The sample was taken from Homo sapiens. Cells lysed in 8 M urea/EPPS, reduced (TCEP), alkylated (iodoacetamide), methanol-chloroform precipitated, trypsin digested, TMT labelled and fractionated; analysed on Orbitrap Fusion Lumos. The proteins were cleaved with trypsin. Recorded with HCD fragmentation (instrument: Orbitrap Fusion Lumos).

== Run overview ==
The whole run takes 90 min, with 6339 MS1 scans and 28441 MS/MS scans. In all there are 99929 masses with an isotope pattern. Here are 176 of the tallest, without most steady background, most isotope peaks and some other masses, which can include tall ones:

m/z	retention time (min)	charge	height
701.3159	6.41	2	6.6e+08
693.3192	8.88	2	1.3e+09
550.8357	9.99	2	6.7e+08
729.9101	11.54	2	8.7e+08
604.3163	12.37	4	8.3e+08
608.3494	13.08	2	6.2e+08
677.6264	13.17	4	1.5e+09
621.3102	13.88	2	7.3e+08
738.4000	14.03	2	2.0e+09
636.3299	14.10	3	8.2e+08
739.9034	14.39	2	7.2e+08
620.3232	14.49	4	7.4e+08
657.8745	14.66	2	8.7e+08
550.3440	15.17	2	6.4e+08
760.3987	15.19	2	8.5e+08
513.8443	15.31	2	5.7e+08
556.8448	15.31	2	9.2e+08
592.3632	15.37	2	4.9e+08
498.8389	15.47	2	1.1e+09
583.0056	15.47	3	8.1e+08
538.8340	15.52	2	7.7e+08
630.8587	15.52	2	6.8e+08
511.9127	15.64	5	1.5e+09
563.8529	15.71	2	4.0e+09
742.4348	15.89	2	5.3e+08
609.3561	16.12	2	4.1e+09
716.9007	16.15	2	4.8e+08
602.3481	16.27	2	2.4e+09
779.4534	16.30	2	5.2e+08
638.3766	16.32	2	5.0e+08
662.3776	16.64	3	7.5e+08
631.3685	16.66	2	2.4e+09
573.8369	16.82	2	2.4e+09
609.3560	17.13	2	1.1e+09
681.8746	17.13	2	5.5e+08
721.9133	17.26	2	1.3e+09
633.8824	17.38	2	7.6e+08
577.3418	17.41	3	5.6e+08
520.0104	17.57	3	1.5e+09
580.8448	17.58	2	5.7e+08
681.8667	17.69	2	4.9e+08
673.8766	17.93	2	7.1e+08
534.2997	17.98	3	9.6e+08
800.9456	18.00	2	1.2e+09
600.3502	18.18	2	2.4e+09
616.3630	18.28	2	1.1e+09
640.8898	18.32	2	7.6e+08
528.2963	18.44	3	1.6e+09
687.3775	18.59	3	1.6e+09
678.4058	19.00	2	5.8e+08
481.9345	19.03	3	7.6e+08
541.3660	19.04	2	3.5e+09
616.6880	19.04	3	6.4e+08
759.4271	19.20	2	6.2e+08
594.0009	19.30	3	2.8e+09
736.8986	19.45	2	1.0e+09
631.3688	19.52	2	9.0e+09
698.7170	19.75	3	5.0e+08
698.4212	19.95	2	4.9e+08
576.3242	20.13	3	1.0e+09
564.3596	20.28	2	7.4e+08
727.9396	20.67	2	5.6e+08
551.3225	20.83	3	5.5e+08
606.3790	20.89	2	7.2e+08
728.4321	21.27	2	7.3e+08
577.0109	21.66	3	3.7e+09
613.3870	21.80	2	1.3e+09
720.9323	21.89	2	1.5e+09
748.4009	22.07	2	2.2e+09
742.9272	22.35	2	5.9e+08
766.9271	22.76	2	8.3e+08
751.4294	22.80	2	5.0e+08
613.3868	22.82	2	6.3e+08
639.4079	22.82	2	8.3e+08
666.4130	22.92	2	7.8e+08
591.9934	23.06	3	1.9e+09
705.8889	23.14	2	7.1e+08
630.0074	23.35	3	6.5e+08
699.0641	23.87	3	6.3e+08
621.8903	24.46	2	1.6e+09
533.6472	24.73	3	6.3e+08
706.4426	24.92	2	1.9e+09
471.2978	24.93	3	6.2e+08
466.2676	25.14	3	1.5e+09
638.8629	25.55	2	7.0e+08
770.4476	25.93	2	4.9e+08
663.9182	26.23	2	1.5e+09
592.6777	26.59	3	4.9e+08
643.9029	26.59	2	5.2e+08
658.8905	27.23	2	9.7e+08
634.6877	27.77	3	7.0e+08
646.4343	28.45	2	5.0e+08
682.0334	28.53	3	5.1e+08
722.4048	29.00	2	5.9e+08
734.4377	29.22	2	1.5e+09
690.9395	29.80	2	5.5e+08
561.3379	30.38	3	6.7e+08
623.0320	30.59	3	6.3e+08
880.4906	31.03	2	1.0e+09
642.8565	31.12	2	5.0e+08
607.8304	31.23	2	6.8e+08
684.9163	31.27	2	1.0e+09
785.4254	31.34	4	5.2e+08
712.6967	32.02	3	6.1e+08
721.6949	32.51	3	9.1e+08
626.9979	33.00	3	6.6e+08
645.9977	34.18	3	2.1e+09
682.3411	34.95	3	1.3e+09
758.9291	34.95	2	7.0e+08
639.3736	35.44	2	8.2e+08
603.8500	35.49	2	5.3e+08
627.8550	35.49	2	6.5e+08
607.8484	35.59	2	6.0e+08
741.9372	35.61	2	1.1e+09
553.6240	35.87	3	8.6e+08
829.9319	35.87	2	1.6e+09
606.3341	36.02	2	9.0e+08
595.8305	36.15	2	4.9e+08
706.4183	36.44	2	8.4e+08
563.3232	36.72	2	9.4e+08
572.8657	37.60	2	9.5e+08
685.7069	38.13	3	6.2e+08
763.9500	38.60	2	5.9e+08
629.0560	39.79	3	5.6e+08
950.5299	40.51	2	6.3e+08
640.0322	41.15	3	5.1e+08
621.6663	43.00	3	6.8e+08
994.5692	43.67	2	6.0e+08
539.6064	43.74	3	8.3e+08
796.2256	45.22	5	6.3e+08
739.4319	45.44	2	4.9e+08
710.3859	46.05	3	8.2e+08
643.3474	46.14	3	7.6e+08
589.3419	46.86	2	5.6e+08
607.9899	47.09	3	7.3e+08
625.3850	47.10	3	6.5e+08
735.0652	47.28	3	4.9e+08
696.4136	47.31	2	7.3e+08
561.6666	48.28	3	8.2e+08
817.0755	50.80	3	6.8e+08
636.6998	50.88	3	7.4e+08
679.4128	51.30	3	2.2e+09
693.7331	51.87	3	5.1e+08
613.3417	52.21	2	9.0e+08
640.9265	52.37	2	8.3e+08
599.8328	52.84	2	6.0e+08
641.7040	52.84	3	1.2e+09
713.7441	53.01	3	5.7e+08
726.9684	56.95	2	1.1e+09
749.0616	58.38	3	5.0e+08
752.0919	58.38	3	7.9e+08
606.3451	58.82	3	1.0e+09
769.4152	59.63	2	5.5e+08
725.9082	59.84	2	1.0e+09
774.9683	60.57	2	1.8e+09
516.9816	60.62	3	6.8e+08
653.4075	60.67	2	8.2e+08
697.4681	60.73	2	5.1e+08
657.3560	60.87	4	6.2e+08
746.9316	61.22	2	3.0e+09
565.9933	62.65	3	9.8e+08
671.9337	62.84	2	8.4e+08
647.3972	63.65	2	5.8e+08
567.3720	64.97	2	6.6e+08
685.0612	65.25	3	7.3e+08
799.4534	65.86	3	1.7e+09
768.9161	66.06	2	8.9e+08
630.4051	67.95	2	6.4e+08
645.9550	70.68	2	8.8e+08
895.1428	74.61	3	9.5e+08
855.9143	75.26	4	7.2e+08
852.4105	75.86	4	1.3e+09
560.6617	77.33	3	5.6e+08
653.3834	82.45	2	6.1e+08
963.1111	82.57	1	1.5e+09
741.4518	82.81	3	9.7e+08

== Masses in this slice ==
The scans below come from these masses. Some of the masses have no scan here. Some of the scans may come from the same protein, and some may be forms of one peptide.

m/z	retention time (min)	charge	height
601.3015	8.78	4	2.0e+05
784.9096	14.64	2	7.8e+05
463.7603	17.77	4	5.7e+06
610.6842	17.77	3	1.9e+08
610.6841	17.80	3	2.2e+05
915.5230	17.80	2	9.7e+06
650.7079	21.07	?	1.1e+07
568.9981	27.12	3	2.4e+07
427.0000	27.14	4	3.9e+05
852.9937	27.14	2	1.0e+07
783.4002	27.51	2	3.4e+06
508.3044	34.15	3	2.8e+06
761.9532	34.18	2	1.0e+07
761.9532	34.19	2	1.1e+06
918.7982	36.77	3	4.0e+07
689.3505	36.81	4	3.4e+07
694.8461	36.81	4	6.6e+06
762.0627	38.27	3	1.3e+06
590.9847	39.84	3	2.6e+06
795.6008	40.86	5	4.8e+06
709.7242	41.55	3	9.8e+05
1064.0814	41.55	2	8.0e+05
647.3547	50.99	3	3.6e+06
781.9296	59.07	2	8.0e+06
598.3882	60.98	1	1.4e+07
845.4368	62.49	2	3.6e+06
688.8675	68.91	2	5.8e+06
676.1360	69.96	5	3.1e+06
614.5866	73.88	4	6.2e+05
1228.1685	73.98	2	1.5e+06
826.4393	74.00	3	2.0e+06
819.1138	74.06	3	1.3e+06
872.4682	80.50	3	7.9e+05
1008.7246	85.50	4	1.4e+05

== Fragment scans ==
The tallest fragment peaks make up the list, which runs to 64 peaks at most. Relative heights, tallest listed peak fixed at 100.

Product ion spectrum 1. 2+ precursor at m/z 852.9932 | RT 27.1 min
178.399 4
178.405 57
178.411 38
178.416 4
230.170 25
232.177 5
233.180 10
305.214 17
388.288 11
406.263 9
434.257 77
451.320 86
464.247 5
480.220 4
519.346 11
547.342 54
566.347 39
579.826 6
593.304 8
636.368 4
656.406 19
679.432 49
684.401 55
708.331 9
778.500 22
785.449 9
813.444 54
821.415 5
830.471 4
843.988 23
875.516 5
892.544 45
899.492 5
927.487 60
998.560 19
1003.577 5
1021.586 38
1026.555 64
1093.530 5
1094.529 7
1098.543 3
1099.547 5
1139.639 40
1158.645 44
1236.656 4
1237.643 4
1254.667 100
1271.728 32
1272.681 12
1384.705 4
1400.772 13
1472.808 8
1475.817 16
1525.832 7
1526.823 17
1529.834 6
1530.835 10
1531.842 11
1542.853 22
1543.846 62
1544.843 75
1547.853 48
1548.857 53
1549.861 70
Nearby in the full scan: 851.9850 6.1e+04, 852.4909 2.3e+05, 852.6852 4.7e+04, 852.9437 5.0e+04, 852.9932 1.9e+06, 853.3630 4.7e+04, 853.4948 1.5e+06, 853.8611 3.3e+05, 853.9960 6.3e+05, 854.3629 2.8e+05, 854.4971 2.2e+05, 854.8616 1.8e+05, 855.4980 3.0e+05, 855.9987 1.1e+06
Peak identities:
ion	m/z
y1 +K[TMTpro]	451.320
y2 +D	566.347
y3 +L	679.432
y4 +V	778.500
y5 +N	892.544
y6 +E	1021.586
y7 +H	1158.645
y7(2+)	579.826
y8 +L	1271.728
y8(2+)	636.368
b1 +[TMTpro]-E	434.257
b2 +L	547.342
b3 +H	684.401
b4 +E	813.444
b5 +N	927.487
b5(2+)	464.247
b6 +V	1026.555
b7 +L	1139.639
b8 +D	1254.667
y5-NH3	875.516
y6-H2O	1003.577
b8-H2O	1236.656
b8-NH3	1237.643
a1	406.263
a2	519.346
a3	656.406
a4	785.449
a5	899.492
a6	998.560
precursor-H2O(2+)	843.988
internal HENV	480.220
intact tag	305.214
Hits: {"[TMTpro]-ELHENVLDK[TMTpro]": "confident, 99%"}
From: 17S U2 SnRNP complex component HTATSF1 (HTATSF1, O43719)

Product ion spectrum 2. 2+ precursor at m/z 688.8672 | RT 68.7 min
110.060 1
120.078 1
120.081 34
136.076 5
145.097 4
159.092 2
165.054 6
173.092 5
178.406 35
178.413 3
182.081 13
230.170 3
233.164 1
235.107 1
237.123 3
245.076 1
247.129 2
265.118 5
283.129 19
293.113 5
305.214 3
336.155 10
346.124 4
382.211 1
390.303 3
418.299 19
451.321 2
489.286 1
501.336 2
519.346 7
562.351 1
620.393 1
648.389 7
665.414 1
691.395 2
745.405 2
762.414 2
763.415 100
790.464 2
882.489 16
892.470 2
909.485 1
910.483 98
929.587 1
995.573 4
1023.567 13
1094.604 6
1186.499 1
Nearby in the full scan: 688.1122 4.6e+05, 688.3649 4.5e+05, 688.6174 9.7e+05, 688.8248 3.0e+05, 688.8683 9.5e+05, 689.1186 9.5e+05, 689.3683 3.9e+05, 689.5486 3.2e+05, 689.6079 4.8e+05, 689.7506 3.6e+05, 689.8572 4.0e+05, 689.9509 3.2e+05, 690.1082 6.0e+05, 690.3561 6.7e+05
Peak identities:
ion	m/z
y1 +Y	182.081
y2 +T	283.129
b1 +[TMTpro]-I	418.299
b2 +T	519.346
b3 +E	648.389
b4 +D	763.415
b5 +F	910.483
b6 +I	1023.567
b7 +A	1094.604
y2-H2O	265.118
y3-H2O	336.155
b2-H2O	501.336
b4-H2O	745.405
b5-H2O	892.470
a1	390.303
a3	620.393
a5	882.489
a6	995.573
internal AT-CO	145.097
internal AT	173.092
internal ED	245.076
internal TED	346.124
F immonium	120.081
Y immonium	136.076
intact tag	305.214
Hits: {"[TMTpro]-ITEDFIATY": "confident, 99%"}
From: 17S U2 SnRNP complex component HTATSF1 (HTATSF1, O43719)

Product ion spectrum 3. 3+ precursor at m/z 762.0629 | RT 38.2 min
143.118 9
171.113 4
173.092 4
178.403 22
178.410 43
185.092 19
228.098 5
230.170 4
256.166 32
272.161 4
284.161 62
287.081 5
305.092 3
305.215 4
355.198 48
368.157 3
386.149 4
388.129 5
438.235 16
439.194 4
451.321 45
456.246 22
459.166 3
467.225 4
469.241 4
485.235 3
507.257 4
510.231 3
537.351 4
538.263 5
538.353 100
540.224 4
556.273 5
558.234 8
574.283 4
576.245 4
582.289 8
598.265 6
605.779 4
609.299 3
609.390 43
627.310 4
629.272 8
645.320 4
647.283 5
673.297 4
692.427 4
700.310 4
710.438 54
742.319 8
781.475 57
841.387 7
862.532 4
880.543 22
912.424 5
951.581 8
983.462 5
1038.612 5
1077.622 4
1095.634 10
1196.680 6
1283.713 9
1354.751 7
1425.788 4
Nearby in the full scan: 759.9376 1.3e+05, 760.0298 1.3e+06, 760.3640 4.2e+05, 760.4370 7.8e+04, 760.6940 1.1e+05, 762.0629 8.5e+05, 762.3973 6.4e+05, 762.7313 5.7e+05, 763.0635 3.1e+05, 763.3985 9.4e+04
Peak identities:
ion	m/z
y1 +K[TMTpro]	451.321
y2 +S	538.353
y3 +A	609.390
y4 +T	710.438
y5 +A	781.475
y6 +V	880.543
y7 +A	951.581
y8 +S	1038.612
y9 +G	1095.634
y10 +T	1196.680
y11 +S	1283.713
y12 +A	1354.751
y13 +A	1425.788
b2 +[Acetyl]-AA	185.092
b3 +V	284.161
b4 +A	355.198
b5 +T	456.246
b7 +C[Carbamidomethyl]G	673.297
y4-H2O	692.427
y6-H2O	862.532
y9-H2O	1077.622
b5-H2O	438.235
b6-H2O	598.265
b8-H2O	742.319
b9-H2O	841.387
b10-H2O	912.424
b11-H2O	983.462
a3	256.166
internal AV-CO	143.118
internal AV	171.113
internal AT	173.092
internal VAT	272.161
internal C[Carbamidomethyl]GS-H2O	287.081
internal C[Carbamidomethyl]GS	305.092
intact tag	305.215
Hits: {"[Acetyl]-AAVATC[Carbamidomethyl]GSVAASTGSAVATASK[TMTpro]": "confident, 99%"}
From: Elongator complex protein 4 (ELP4, Q96EB1)

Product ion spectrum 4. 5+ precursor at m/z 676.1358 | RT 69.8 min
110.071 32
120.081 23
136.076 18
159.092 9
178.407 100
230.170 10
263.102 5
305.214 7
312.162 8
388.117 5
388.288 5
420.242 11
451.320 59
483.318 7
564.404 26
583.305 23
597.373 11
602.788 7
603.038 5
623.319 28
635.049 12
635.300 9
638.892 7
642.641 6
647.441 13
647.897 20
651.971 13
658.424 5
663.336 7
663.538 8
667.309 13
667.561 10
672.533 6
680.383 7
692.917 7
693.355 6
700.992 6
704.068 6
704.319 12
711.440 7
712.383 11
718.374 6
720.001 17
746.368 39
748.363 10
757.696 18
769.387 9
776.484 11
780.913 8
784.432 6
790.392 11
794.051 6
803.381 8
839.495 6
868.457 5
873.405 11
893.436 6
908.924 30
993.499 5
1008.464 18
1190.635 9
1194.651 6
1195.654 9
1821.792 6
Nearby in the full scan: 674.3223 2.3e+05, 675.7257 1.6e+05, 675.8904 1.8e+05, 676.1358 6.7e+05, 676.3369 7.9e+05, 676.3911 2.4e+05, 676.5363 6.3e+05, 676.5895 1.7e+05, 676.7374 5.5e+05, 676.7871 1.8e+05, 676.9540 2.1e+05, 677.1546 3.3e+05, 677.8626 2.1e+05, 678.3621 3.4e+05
Peak identities: none made
Hits: no confident match

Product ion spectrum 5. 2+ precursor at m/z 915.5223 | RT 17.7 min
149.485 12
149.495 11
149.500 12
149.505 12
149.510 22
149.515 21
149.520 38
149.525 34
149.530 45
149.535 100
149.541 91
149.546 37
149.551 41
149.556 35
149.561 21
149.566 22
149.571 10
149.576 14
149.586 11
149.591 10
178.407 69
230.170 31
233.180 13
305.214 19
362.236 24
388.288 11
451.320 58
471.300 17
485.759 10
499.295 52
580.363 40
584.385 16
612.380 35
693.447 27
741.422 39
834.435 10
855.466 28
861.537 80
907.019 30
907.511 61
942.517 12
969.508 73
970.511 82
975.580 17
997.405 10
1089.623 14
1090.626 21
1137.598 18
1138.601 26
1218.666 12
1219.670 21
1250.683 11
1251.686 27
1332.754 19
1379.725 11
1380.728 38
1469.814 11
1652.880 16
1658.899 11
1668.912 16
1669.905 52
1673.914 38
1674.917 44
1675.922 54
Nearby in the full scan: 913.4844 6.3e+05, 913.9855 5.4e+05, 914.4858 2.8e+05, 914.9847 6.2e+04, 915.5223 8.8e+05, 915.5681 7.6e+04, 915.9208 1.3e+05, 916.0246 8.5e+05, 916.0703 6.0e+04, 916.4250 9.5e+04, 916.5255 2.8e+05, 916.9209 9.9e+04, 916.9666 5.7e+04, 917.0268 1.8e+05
Peak identities:
ion	m/z
y1 +K[TMTpro]	451.320
y2 +E	580.363
y3 +L	693.447
y5 +PA	861.537
y6 +N	975.580
y7 +N	1089.623
y8 +E	1218.666
b1 +[TMTpro]-G	362.236
b2 +H	499.295
b3 +L	612.380
b4 +E	741.422
b5 +N	855.466
b6 +N	969.508
b8 +PA	1137.598
b9 +L	1250.683
b10 +E	1379.725
a2	471.300
a3	584.385
intact tag	305.214
b6 isotope	970.511
Hits: {"[TMTpro]-GHLENNPALEK[TMTpro]": "confident, 99%"}
From: Putative ribosomal protein uL10-like (RPLP0P6, Q8NHW5) (or a close relative)

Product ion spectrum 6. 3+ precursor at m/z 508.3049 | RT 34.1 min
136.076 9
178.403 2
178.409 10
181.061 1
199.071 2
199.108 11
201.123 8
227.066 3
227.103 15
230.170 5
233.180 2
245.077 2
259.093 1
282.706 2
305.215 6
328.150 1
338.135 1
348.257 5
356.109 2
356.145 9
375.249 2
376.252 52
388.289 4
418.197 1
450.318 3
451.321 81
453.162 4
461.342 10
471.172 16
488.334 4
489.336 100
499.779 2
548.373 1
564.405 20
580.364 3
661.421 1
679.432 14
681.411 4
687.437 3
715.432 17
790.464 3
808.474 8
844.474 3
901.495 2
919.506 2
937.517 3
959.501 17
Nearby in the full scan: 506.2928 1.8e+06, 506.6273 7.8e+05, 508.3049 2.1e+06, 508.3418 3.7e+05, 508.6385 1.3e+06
Peak identities:
ion	m/z
y1 +K[TMTpro]	451.321
y2 +L	564.405
y2(2+)	282.706
y3 +D	679.432
y4 +E	808.474
y5 +E	937.517
b1 +[TMTpro]-A	376.252
b2 +I	489.336
b4 +PE	715.432
b5 +E	844.474
b6 +D	959.501
y3-H2O	661.421
y4-H2O	790.464
y5-H2O	919.506
a1	348.257
a2	461.342
a4	687.437
internal PE-CO	199.108
internal ED-H2O	227.066
internal PE	227.103
internal ED	245.077
internal EE	259.093
internal PEE-H2O	338.135
internal PEE	356.145
internal PEED	471.172
intact tag	305.215
Hits: {"[TMTpro]-AIPEEDLK[TMTpro]": "confident, 99%"}
From: Phosphatase and actin regulator 4 (PHACTR4, Q8IZ21)

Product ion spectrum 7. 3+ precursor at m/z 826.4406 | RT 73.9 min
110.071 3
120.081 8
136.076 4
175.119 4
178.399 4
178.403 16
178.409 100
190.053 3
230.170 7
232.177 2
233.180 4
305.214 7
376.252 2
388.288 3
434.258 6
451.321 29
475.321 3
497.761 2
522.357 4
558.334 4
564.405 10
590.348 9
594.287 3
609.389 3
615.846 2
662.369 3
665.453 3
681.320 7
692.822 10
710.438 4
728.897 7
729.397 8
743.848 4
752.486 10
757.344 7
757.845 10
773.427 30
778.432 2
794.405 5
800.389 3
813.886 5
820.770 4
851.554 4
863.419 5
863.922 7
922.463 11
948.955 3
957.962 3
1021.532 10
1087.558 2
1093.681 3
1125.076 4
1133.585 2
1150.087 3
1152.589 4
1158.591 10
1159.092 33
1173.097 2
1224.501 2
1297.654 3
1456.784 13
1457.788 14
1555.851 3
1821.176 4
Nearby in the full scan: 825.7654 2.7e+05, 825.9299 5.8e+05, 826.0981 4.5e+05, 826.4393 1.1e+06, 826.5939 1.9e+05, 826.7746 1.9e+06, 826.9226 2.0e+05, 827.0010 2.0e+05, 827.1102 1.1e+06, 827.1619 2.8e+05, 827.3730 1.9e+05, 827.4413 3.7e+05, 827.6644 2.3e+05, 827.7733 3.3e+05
Peak identities:
ion	m/z
y1 +K[TMTpro]	451.321
y2 +L	564.405
y3 +T	665.453
y4 +S	752.486
y5 +V	851.554
y7(2+) +E[Cation:Na]L	558.334
y8(2+) +D	615.846
y10 +PE	1456.784
y10(2+)	728.897
y11 +V	1555.851
y11(2+)	778.432
b1 +[TMTpro]-E	434.258
b2 +C[Carbamidomethyl]	594.287
b3 +S	681.320
b4 +L	794.405
b5 +Q	922.463
b6 +V	1021.532
precursor-NH3(3+)	820.770
intact tag	305.214
y10(2+) isotope	729.397
y10 isotope	1457.788
Hits: {"[TMTpro]-EC[Carbamidomethyl]SLQVPEDELVSTLK[TMTpro] and a sodium ion in place of a proton (+21.982 Da), position not fixed by the fragments": "probable, 90%"}
From: Ubiquitin-like protein 4A (UBL4A, P11441)

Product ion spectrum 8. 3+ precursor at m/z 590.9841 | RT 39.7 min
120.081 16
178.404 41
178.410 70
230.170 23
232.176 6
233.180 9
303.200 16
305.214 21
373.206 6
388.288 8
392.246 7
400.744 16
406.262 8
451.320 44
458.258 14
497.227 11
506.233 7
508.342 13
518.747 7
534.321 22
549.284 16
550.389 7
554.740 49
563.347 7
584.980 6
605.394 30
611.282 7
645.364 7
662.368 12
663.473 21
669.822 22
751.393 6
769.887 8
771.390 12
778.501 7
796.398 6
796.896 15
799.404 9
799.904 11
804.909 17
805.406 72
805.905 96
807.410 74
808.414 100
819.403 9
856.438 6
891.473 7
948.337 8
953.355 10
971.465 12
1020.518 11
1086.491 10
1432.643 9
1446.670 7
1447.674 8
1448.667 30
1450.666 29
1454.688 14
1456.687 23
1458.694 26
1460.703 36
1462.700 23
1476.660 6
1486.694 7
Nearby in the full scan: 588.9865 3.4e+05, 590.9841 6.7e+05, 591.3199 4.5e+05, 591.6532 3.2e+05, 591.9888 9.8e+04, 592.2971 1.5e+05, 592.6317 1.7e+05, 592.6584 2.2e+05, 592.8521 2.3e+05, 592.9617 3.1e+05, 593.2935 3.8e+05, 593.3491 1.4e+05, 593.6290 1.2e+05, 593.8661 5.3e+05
Peak identities:
ion	m/z
y1 +K[TMTpro]	451.320
y2 +V	550.389
y3 +L	663.473
y4(2+) +D[Cation:Na]	400.744
y5(2+) +D	458.258
b1 +[TMTpro]-S	392.246
b5	856.438
b6 +D	971.465
precursor-H2O(3+)	584.980
F immonium	120.081
intact tag	305.214
Hits: {"[TMTpro]-SFTSEDDLVK[TMTpro] plus a sodium ion in place of a proton (+21.982 Da), site not determined": "possible, 40%"}
From: AP-3 complex subunit beta-1 (AP3B1, O00203), if the peptide is right

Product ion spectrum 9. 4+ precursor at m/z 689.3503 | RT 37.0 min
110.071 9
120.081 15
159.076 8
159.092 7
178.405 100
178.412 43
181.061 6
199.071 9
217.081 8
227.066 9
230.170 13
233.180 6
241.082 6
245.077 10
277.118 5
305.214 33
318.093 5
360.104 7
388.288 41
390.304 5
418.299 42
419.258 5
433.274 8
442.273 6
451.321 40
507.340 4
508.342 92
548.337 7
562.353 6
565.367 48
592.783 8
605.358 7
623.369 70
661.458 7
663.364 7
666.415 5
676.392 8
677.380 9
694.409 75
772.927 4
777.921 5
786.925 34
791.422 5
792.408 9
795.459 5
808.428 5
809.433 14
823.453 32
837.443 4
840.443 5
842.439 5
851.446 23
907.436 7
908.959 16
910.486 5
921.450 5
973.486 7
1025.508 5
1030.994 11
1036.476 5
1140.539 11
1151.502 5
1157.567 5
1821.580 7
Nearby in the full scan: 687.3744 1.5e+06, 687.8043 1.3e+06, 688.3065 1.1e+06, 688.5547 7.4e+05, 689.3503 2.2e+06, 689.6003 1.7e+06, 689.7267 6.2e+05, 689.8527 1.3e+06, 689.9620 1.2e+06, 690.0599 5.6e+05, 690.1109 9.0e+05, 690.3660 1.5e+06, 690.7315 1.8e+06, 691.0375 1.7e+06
Peak identities:
ion	m/z
y1 +K[TMTpro]	451.321
y2 +G	508.342
y3 +D	623.369
y5 +DA	809.433
b1 +[TMTpro]-L	418.299
b2 +F	565.367
b3 +E	694.409
b4 +E	823.453
b5 +S	910.486
b6 +D	1025.508
b7 +D	1140.539
b8(2+) +K[TMTpro]	786.925
b9(2+) +E	851.446
b10(2+) +D	908.959
b11(2+) +E	973.486
b12(2+) +D	1030.994
y3-H2O	605.358
y4-H2O	676.392
y4-NH3	677.380
y5-H2O	791.422
y5-NH3	792.408
y6-NH3	921.450
y7-NH3	1036.476
b8-H2O(2+)	777.921
b9-H2O(2+)	842.439
a1	390.304
a3	666.415
a4	795.459
internal ES-H2O	199.071
internal ES	217.081
internal ED-H2O	227.066
internal ED	245.077
internal FE	277.118
internal SDD	318.093
internal DED	360.104
internal DK[TMTpro]	548.337
internal K[TMTpro]E	562.353
internal DDK[TMTpro]	663.364
F immonium	120.081
intact tag	305.214
Hits: {"[TMTpro]-LFEESDDK[TMTpro]EDEDADGK[TMTpro]": "confident, 99%"}
From: 17S U2 SnRNP complex component HTATSF1 (HTATSF1, O43719)

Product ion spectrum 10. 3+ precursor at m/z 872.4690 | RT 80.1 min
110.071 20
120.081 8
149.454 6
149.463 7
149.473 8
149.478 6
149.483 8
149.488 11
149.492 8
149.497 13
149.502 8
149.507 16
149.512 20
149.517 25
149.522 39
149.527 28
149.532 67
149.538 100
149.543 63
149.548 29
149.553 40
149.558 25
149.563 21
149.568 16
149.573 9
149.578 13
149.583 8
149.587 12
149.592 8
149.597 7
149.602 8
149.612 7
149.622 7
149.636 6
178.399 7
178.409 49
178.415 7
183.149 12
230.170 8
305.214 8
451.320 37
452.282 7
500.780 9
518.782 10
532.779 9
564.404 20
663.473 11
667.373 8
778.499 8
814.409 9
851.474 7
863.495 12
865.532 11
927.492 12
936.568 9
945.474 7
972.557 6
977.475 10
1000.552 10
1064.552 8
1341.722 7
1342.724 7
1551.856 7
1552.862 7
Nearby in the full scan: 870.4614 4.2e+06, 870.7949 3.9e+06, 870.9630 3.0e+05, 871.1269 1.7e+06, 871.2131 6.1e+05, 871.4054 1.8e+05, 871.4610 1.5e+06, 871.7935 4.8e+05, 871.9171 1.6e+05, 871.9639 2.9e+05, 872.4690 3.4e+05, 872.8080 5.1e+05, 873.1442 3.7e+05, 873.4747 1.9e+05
Peak identities:
ion	m/z
y1 +K[TMTpro]	451.320
y2 +I	564.404
y3 +V	663.473
y4 +D	778.499
y5 +S	865.532
y6 +A	936.568
y9 +FEE	1341.722
y11 +PI	1551.856
b1 +[TMTpro]-F	452.282
b3 +SQ	667.373
b4 +M[Oxidation]	814.409
b5 +L	927.492
b6 +H	1064.552
b6(2+)	532.779
b5-CH4SO	863.495
b6-CH4SO	1000.552
H immonium	110.071
F immonium	120.081
intact tag	305.214
y9 isotope	1342.724
y11 isotope	1552.862
Hits: {"[TMTpro]-FSQM[Oxidation]LHPIFEEASDVIK[TMTpro]": "probable, 90%"}
From: Endoplasmic reticulum resident protein 44 (ERP44, Q9BS26)

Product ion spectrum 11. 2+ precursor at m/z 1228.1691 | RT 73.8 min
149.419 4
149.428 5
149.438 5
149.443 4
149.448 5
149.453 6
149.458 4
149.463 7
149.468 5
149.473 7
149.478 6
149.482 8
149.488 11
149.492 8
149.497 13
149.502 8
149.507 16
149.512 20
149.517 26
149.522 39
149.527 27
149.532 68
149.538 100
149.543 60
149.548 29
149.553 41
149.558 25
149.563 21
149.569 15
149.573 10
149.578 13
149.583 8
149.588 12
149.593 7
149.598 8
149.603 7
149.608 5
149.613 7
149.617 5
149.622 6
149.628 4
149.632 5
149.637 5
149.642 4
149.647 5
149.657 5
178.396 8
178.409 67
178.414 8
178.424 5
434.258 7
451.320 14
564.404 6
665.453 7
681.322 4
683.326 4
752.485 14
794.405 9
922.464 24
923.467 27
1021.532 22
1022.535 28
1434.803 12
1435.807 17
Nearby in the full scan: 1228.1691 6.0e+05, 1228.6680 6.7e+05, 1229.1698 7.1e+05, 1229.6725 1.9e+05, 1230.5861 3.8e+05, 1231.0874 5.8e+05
Relative to scan 7, this peptide measures about 21.98 Da lighter. The peaks in common include that scan's b3, b4, b5, b6, y1, y2, y3 and y4. Shifted by that mass: scan 7's y10 to 1434.803.
Peak identities:
ion	m/z
y1 +K[TMTpro]	451.320
y2 +L	564.404
y3 +T	665.453
y4 +S	752.485
y10	1434.803
b1 +[TMTpro]-E	434.258
b3 +C[Carbamidomethyl]S	681.322
b4 +L	794.405
b5 +Q	922.464
b6 +V	1021.532
b5 isotope	923.467
y10 isotope	1435.807
Hits: {"[TMTpro]-EC[Carbamidomethyl]SLQVPEDELVSTLK[TMTpro]": "probable, 90%"}
From: Ubiquitin-like protein 4A (UBL4A, P11441)

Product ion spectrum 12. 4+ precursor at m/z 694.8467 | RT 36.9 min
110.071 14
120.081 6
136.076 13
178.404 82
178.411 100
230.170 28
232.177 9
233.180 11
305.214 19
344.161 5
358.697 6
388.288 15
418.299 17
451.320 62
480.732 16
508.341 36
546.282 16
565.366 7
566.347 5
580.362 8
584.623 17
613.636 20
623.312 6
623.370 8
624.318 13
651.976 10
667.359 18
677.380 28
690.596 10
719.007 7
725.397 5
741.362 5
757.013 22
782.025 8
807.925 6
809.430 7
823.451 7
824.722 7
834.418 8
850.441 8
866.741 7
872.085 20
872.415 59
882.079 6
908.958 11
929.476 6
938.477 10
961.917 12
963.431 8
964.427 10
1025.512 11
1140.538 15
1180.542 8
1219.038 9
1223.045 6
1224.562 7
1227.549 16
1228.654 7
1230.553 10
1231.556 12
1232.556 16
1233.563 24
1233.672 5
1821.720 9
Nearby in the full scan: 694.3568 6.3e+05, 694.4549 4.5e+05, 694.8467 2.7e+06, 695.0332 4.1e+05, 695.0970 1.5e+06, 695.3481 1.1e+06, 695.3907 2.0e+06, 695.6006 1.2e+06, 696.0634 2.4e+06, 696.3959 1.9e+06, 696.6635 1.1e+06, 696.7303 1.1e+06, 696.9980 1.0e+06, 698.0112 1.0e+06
Peak identities: none made
Hits: not identified

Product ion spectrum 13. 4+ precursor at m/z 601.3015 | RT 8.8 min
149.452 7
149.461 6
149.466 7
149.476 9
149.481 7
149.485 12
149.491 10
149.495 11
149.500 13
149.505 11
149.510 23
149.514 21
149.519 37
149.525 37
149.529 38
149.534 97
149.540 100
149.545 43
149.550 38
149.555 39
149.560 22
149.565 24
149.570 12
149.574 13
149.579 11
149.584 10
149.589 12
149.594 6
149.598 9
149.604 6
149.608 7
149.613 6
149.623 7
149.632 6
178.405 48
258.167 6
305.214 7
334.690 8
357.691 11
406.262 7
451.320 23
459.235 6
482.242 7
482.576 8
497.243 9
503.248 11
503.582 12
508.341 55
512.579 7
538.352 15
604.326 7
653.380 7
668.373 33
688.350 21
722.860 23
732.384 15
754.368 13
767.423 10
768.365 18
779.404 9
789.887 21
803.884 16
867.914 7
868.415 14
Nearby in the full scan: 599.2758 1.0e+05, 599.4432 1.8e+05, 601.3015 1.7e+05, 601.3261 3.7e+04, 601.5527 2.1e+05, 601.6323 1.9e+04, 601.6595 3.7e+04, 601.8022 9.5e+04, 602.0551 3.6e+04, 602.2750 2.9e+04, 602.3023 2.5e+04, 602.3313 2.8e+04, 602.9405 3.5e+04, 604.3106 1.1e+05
Peak identities:
ion	m/z
y1 +K[TMTpro]	451.320
y2 +G	508.341
y3 +C[Carbamidomethyl]	668.373
y3(2+)	334.690
b1 +[TMTpro]-T	406.262
b9(2+)	688.350
b9(3+)	459.235
b10(2+) +C[Carbamidomethyl]	768.365
b10(3+)	512.579
b11(2+) +A	803.884
b12(2+) +Q	867.914
y4-NH3	779.404
intact tag	305.214
b12(2+) isotope	868.415
Hits: {"[TMTpro]-THTGERPYEC[Carbamidomethyl]AQC[Carbamidomethyl]GK[TMTpro]": "confident, 99%"}
From: Zinc finger protein 324A (ZNF324, O75467)

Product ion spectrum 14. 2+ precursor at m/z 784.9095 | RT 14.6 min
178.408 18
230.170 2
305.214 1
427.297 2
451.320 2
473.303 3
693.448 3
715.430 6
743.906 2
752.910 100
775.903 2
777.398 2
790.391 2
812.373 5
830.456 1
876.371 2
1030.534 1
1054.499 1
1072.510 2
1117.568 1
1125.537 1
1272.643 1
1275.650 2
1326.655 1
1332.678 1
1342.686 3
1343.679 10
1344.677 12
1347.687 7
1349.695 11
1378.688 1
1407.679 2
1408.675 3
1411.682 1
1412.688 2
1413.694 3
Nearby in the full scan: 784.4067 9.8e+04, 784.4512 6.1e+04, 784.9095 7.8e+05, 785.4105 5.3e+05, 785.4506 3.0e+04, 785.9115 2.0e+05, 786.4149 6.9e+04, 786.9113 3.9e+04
Peak identities:
ion	m/z
y1 +K[TMTpro]	451.320
y3 +IE[Cation:Na]	715.430
y4 +D	830.456
y6 +AE	1030.534
y7 +S	1117.568
b5-CH4SO	790.391
b7-CH4SO	1054.499
precursor-CH4SO(2+)	752.910
precursor-H2O(2+)	775.903
intact tag	305.214
Hits: {"[TMTpro]-M[Oxidation]SAEDIEK[TMTpro] with a sodium ion in place of a proton (+21.982 Da) (unlocalised)": "possible, 40%"}
From: Malignant T-cell-amplified sequence 1 (MCTS1, Q9ULC4) (or a close relative), if the peptide is right

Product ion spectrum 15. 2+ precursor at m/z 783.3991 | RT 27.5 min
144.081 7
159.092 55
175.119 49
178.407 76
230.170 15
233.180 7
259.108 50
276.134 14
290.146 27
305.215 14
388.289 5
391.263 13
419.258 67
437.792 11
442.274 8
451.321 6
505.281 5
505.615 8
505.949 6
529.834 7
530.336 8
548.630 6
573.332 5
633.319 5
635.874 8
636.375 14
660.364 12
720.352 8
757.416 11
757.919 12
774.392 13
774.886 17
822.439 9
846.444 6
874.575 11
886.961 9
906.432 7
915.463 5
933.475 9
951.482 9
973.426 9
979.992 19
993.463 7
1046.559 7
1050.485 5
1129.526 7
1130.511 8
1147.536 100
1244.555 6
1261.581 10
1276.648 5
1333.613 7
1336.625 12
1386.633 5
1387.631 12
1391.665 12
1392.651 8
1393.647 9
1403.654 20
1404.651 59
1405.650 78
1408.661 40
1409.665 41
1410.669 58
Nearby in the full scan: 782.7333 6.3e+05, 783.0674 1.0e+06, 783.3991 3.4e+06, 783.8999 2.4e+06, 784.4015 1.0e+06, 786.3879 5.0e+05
Peak identities:
ion	m/z
y1 +R	175.119
y2 +D	290.146
y5 +LTE	633.319
y6 +S	720.352
y7 +W	906.432
y8 +S	993.463
y9 +G	1050.485
y10 +P	1147.536
b1 +[TMTpro]-N	419.258
b3 +PG	573.332
b4 +S	660.364
b5 +W	846.444
b6 +S	933.475
b7 +L	1046.559
b9 +TE	1276.648
b10 +D	1391.665
y10-H2O	1129.526
y10-NH3	1130.511
b6-H2O	915.463
a1	391.263
precursor-H2O(2+)	774.392
precursor-NH3(2+)	774.886
W immonium	159.092
intact tag	305.215
Hits: {"[TMTpro]-NPGSWSLTEDR": "confident, 99%"}
From: Zinc finger protein 324A (ZNF324, O75467)

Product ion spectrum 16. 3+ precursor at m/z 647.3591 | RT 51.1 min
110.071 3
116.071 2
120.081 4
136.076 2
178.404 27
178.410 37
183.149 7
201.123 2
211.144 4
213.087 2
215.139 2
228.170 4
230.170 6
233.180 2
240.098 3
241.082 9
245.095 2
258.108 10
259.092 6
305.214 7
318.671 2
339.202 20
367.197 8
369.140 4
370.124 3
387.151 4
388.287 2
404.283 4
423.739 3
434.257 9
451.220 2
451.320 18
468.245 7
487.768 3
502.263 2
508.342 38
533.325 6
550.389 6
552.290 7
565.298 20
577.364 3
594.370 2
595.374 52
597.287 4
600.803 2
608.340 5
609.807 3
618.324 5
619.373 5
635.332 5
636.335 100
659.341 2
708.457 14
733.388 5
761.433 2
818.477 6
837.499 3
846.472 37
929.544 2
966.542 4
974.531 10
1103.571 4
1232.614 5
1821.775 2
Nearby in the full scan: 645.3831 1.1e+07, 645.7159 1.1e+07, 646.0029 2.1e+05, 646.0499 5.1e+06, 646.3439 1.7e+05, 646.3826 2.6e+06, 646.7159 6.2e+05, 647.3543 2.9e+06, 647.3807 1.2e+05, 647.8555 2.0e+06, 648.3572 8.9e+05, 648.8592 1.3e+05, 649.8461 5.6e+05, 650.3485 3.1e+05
Peak identities:
ion	m/z
y1 +K[TMTpro]	451.320
y2 +G	508.342
y3 +S	595.374
y4 +L	708.457
y5 +E	837.499
y6 +E	966.542
b1 +[TMTpro]-E	434.257
b2 +M	565.298
b3 +A	636.335
b4 +P	733.388
b5 +L	846.472
b6 +Q	974.531
b7 +E	1103.571
b8 +E	1232.614
y3-H2O	577.364
b3-H2O	618.324
a3	608.340
a5	818.477
internal PL-CO	183.149
internal LS	201.123
internal PL	211.144
internal QE-H2O	240.098
internal EE-H2O	241.082
internal QE	258.108
internal EE	259.092
internal PLQ	339.202
internal QEE-H2O	369.140
internal QEE	387.151
internal PLQE	468.245
internal PLQEE	597.287
intact tag	305.214
Hits: {"[TMTpro]-EMAPLQEELSGK[TMTpro]": "confident, 99%"}
From: FYVE and coiled-coil domain-containing protein 1 (FYCO1, Q9BQS8)

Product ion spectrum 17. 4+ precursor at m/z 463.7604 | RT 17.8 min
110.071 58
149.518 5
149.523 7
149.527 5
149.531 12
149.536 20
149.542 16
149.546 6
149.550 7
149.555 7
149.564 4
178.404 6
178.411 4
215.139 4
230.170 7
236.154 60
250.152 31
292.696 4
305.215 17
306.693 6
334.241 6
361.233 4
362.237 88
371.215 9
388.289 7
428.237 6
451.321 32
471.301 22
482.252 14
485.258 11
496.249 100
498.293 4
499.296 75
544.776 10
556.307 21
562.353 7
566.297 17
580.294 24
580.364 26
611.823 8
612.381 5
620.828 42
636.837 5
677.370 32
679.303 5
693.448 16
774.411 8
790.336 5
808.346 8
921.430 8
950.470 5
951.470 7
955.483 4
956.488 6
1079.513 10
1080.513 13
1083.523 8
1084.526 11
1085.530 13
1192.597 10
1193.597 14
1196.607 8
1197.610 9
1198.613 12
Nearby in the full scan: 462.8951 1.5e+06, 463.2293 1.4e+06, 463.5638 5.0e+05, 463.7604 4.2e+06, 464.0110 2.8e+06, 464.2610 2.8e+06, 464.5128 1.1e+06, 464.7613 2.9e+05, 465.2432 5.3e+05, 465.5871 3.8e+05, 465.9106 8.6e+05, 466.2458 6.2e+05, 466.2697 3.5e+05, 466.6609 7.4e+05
Peak identities: none made
Hits: unknown

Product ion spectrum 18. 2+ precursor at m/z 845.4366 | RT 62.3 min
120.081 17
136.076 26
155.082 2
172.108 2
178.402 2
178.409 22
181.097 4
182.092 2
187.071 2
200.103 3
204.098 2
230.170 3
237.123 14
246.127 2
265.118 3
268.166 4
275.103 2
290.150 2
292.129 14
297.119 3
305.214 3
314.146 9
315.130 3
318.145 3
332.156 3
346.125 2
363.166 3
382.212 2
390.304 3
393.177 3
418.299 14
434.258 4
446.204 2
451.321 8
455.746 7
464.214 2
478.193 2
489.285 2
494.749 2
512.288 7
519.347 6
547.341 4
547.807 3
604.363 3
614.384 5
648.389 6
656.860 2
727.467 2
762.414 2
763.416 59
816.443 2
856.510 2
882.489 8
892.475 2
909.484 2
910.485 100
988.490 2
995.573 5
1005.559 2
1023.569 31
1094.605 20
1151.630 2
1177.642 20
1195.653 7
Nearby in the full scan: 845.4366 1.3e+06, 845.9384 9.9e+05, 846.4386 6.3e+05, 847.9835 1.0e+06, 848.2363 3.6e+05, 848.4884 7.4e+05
Relative to scan 2, the neutral mass is about 313.14 Da heavier. The peaks in common include that scan's b1, b2, b3, b4, b5, b6 and b7.
Peak identities:
ion	m/z
y2 +AN	204.098
y3 +Q	332.156
b1 +[TMTpro]-I	418.299
b2 +T	519.347
b3 +E	648.389
b4 +D	763.416
b5 +F	910.485
b6 +I	1023.569
b7 +A	1094.605
b8 +T	1195.653
y2-NH3	187.071
y3-H2O	314.146
y3-NH3	315.130
y4-NH3	478.193
b5-H2O	892.475
b6-H2O	1005.559
b8-H2O	1177.642
a1	390.304
a5	882.489
a6	995.573
internal QA-CO	172.108
internal QA	200.103
internal TY-CO	237.123
internal TY	265.118
internal YQ	292.129
internal TED	346.125
internal YQA	363.166
internal TYQ	393.177
internal ATYQ	464.214
F immonium	120.081
Y immonium	136.076
intact tag	305.214
Hits: {"[TMTpro]-ITEDFIATYQAN": "confident, 99%"}
From: 17S U2 SnRNP complex component HTATSF1 (HTATSF1, O43719)

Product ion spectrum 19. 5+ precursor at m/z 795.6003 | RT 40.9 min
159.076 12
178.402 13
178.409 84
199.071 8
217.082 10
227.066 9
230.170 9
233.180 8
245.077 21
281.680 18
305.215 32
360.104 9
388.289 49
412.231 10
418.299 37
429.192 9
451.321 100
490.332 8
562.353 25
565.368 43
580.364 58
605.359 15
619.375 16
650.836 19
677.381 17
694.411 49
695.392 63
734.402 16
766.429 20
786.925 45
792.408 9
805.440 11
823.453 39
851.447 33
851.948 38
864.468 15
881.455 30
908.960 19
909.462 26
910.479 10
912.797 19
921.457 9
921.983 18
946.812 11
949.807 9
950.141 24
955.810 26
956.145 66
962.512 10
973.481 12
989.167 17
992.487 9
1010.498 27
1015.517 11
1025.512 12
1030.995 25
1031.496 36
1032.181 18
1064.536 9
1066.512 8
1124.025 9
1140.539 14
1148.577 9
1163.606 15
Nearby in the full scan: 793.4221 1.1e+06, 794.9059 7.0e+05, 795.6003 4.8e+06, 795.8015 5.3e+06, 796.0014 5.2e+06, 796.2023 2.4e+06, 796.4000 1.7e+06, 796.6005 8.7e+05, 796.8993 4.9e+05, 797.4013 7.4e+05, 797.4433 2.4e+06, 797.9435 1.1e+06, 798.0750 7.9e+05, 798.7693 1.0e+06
Against scan 9, this peptide measures about 1219.59 Da heavier. Shared peaks include scan 9's b6, b7, b8(2+), b9(2+), b10(2+), b11(2+), b12(2+) and y1.
Peak identities:
ion	m/z
y1 +K[TMTpro]	451.321
y2 +E	580.364
y3 +D	695.392
y4 +A	766.429
y5 +D	881.455
y6 +E	1010.498
y10(2+)	864.468
y11(2+) +D	921.983
b1 +[TMTpro]-L	418.299
b2 +F	565.368
b3 +E	694.411
b4 +E	823.453
b5 +S	910.479
b6 +D	1025.512
b7 +D	1140.539
b8(2+) +K[TMTpro]	786.925
b9(2+) +E	851.447
b10(2+) +D	908.960
b11(2+) +E	973.481
b12(2+) +D	1030.995
b13(2+) +A	1066.512
b14(2+) +D	1124.025
b16(3+) +GK[TMTpro]	912.797
b17(3+) +E	955.810
y2-H2O	562.353
y2-H2O(2+)	281.680
y3-H2O	677.381
y6-H2O	992.487
b4-H2O	805.440
internal ES-H2O	199.071
internal ES	217.082
internal ED-H2O	227.066
internal ED	245.077
internal DED	360.104
internal GK[TMTpro]	490.332
internal DGK[TMTpro]	605.359
internal GK[TMTpro]E	619.375
internal DGK[TMTpro]E	734.402
internal DDK[TMTpro]E	792.408
intact tag	305.215
b9(2+) isotope	851.948
b10(2+) isotope	909.462
b17(3+) isotope	956.145
b12(2+) isotope	1031.496
Hits: {"[TMTpro]-LFEESDDK[TMTpro]EDEDADGK[TMTpro]EVEDADEK[TMTpro]": "confident, 99%"}
From: 17S U2 SnRNP complex component HTATSF1 (HTATSF1, O43719)

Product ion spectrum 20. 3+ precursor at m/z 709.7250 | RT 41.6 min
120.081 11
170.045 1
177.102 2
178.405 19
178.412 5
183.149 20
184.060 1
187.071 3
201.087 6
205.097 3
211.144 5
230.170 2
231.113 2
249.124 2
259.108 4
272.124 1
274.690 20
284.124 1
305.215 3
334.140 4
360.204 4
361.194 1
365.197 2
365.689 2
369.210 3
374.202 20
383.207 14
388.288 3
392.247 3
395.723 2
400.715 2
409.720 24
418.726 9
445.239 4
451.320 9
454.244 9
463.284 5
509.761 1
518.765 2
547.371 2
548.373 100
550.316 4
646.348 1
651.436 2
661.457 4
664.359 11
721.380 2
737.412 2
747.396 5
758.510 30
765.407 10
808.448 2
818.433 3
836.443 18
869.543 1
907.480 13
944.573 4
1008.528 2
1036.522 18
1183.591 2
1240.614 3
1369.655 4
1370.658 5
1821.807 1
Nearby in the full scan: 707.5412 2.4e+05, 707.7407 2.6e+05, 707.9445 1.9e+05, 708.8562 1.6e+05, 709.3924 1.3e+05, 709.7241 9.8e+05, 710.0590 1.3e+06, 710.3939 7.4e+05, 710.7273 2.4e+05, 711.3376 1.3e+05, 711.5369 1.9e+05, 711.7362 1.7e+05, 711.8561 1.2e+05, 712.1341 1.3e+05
Peak identities:
ion	m/z
y1 +K[TMTpro]	451.320
y2 +P	548.373
y2(2+)	274.690
y3 +L	661.457
y4 +P	758.510
y6 +GE	944.573
b1 +[TMTpro]-S	392.247
b2 +A	463.284
b3 +S	550.316
b4 +N	664.359
b5 +T	765.407
b6 +A	836.443
b7 +A	907.480
b8 +E	1036.522
b9 +F	1183.591
b10 +G	1240.614
b11 +E	1369.655
y5-H2O	869.543
b4-H2O	646.348
b5-H2O	747.396
b6-H2O	818.433
a5	737.412
a6	808.448
a8	1008.528
internal FG-CO	177.102
internal PL-CO	183.149
internal GE	187.071
internal AE	201.087
internal FG	205.097
internal PL	211.144
internal AAE	272.124
internal GEP	284.124
internal EFG	334.140
F immonium	120.081
intact tag	305.215
b11 isotope	1370.658
Hits: {"[TMTpro]-SASNTAAEFGEPLPK[TMTpro]": "confident, 99%"}
From: Zinc finger protein 217 (ZNF217, O75362)

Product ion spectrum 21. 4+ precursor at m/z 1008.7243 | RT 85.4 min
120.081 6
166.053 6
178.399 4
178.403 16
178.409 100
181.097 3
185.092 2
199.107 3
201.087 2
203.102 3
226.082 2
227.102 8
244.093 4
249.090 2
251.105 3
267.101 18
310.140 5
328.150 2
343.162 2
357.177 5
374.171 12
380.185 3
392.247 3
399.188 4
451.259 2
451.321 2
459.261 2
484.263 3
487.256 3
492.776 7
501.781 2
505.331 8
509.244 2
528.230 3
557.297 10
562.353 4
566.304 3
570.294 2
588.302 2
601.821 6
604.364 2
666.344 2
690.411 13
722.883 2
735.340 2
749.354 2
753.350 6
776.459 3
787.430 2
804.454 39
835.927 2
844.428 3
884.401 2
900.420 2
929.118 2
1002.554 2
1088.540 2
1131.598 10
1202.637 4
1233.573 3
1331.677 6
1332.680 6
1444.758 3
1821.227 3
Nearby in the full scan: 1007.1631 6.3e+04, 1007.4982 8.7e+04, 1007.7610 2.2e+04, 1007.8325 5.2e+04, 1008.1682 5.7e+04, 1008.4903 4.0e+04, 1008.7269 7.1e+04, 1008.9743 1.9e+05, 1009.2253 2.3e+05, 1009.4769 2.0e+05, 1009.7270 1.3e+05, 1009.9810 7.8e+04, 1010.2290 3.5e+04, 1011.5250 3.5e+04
Peak identities: none made
Hits: no reliable match

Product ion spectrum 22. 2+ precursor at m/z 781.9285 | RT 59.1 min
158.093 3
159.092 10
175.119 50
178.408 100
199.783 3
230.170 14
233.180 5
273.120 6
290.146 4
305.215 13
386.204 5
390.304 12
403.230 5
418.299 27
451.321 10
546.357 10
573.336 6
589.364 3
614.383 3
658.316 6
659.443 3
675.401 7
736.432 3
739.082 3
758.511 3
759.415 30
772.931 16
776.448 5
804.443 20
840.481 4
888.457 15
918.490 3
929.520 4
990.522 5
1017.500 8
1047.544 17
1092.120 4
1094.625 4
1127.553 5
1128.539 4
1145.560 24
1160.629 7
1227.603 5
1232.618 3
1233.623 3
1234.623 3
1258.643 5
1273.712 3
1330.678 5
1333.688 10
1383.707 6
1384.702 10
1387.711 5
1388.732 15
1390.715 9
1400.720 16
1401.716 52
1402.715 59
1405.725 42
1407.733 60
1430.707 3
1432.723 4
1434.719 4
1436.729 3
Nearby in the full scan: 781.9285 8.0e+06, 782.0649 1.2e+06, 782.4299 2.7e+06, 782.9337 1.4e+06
Peak identities:
ion	m/z
y1 +R	175.119
y2 +D	290.146
y3 +L	403.230
y5 +GL	573.336
y6 +W	759.415
y7 +E	888.457
y8 +E	1017.500
y9 +Q	1145.560
b1 +[TMTpro]-I	418.299
b2 +Q	546.357
b3 +E	675.401
b4 +E	804.443
b5 +W	990.522
b6 +G	1047.544
b7 +L	1160.629
b8 +L	1273.712
b9 +D	1388.732
y1-NH3	158.093
y2-NH3	273.120
y3-NH3	386.204
y9-H2O	1127.553
y9-NH3	1128.539
a1	390.304
a4	776.448
W immonium	159.092
intact tag	305.215
Hits: {"[TMTpro]-IQEEWGLLDR": "confident, 99%"}
From: Zinc finger protein 446 (ZNF446, Q9NWS9)

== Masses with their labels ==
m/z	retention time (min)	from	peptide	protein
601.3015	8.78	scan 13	[TMTpro]-THTGERPYEC[Carbamidomethyl]AQC[Carbamidomethyl]GK[TMTpro]	ZNF324
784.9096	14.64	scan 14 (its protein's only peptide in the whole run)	[TMTpro]-M[Oxidation]SAEDIEK[TMTpro] with a sodium ion in place of a proton (+21.982 Da) (unlocalised) (only a guess)	MCTS1 (or a close relative), if the peptide is right (rests on one peptide)
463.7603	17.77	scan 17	unknown	-
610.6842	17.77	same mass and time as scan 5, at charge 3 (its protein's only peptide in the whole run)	[TMTpro]-GHLENNPALEK[TMTpro]	RPLP0P6 (or a close relative) (rests on one peptide)
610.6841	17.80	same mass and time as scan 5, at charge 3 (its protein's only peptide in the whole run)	[TMTpro]-GHLENNPALEK[TMTpro]	RPLP0P6 (or a close relative) (rests on one peptide)
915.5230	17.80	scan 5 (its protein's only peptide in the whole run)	[TMTpro]-GHLENNPALEK[TMTpro]	RPLP0P6 (or a close relative) (rests on one peptide)
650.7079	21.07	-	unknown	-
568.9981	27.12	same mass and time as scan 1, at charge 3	[TMTpro]-ELHENVLDK[TMTpro]	HTATSF1
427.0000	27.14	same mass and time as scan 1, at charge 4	[TMTpro]-ELHENVLDK[TMTpro]	HTATSF1
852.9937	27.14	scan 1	[TMTpro]-ELHENVLDK[TMTpro]	HTATSF1
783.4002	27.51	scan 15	[TMTpro]-NPGSWSLTEDR	ZNF324
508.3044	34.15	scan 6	[TMTpro]-AIPEEDLK[TMTpro]	PHACTR4
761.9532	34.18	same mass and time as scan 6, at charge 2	[TMTpro]-AIPEEDLK[TMTpro]	PHACTR4
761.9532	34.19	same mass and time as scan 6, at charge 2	[TMTpro]-AIPEEDLK[TMTpro]	PHACTR4
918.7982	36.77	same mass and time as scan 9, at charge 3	[TMTpro]-LFEESDDK[TMTpro]EDEDADGK[TMTpro]	HTATSF1
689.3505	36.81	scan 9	[TMTpro]-LFEESDDK[TMTpro]EDEDADGK[TMTpro]	HTATSF1
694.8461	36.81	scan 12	unknown	-
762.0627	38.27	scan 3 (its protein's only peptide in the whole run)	[Acetyl]-AAVATC[Carbamidomethyl]GSVAASTGSAVATASK[TMTpro]	ELP4 (rests on one peptide)
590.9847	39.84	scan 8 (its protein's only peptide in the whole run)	[TMTpro]-SFTSEDDLVK[TMTpro] plus a sodium ion in place of a proton (+21.982 Da), site not determined (only a guess)	AP3B1, if the peptide is right (rests on one peptide)
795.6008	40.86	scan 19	[TMTpro]-LFEESDDK[TMTpro]EDEDADGK[TMTpro]EVEDADEK[TMTpro]	HTATSF1
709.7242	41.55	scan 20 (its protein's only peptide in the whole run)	[TMTpro]-SASNTAAEFGEPLPK[TMTpro]	ZNF217 (rests on one peptide)
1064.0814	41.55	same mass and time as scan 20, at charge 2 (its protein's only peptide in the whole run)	[TMTpro]-SASNTAAEFGEPLPK[TMTpro]	ZNF217 (rests on one peptide)
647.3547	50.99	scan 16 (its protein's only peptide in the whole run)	[TMTpro]-EMAPLQEELSGK[TMTpro]	FYCO1 (rests on one peptide)
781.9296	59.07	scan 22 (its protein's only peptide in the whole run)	[TMTpro]-IQEEWGLLDR	ZNF446 (rests on one peptide)
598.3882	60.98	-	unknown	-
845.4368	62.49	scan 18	[TMTpro]-ITEDFIATYQAN	HTATSF1
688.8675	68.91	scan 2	[TMTpro]-ITEDFIATY	HTATSF1
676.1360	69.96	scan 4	unknown	-
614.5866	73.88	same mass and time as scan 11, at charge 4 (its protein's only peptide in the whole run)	[TMTpro]-EC[Carbamidomethyl]SLQVPEDELVSTLK[TMTpro]	UBL4A (rests on one peptide)
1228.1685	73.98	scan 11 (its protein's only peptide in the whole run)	[TMTpro]-EC[Carbamidomethyl]SLQVPEDELVSTLK[TMTpro]	UBL4A (rests on one peptide)
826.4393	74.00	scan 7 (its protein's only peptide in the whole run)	[TMTpro]-EC[Carbamidomethyl]SLQVPEDELVSTLK[TMTpro] with a sodium ion in place of a proton (+21.982 Da) (unlocalised)	UBL4A (rests on one peptide)
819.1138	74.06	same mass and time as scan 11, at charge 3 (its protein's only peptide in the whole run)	[TMTpro]-EC[Carbamidomethyl]SLQVPEDELVSTLK[TMTpro]	UBL4A (rests on one peptide)
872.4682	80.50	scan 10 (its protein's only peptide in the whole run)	[TMTpro]-FSQM[Oxidation]LHPIFEEASDVIK[TMTpro]	ERP44 (rests on one peptide)
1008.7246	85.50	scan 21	unknown	-

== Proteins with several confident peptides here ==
- Scans 1, 2, 9, 18 and 19: 5 peptides of 17S U2 SnRNP complex component HTATSF1 (HTATSF1, O43719). These scans cover residues 63-74, 582-590 and 672-695 of its 755 residues.
- Scans 13 and 15: 2 peptides of Zinc finger protein 324A (ZNF324, O75467). These scans cover residues 78-88 and 278-292 of its 553 residues.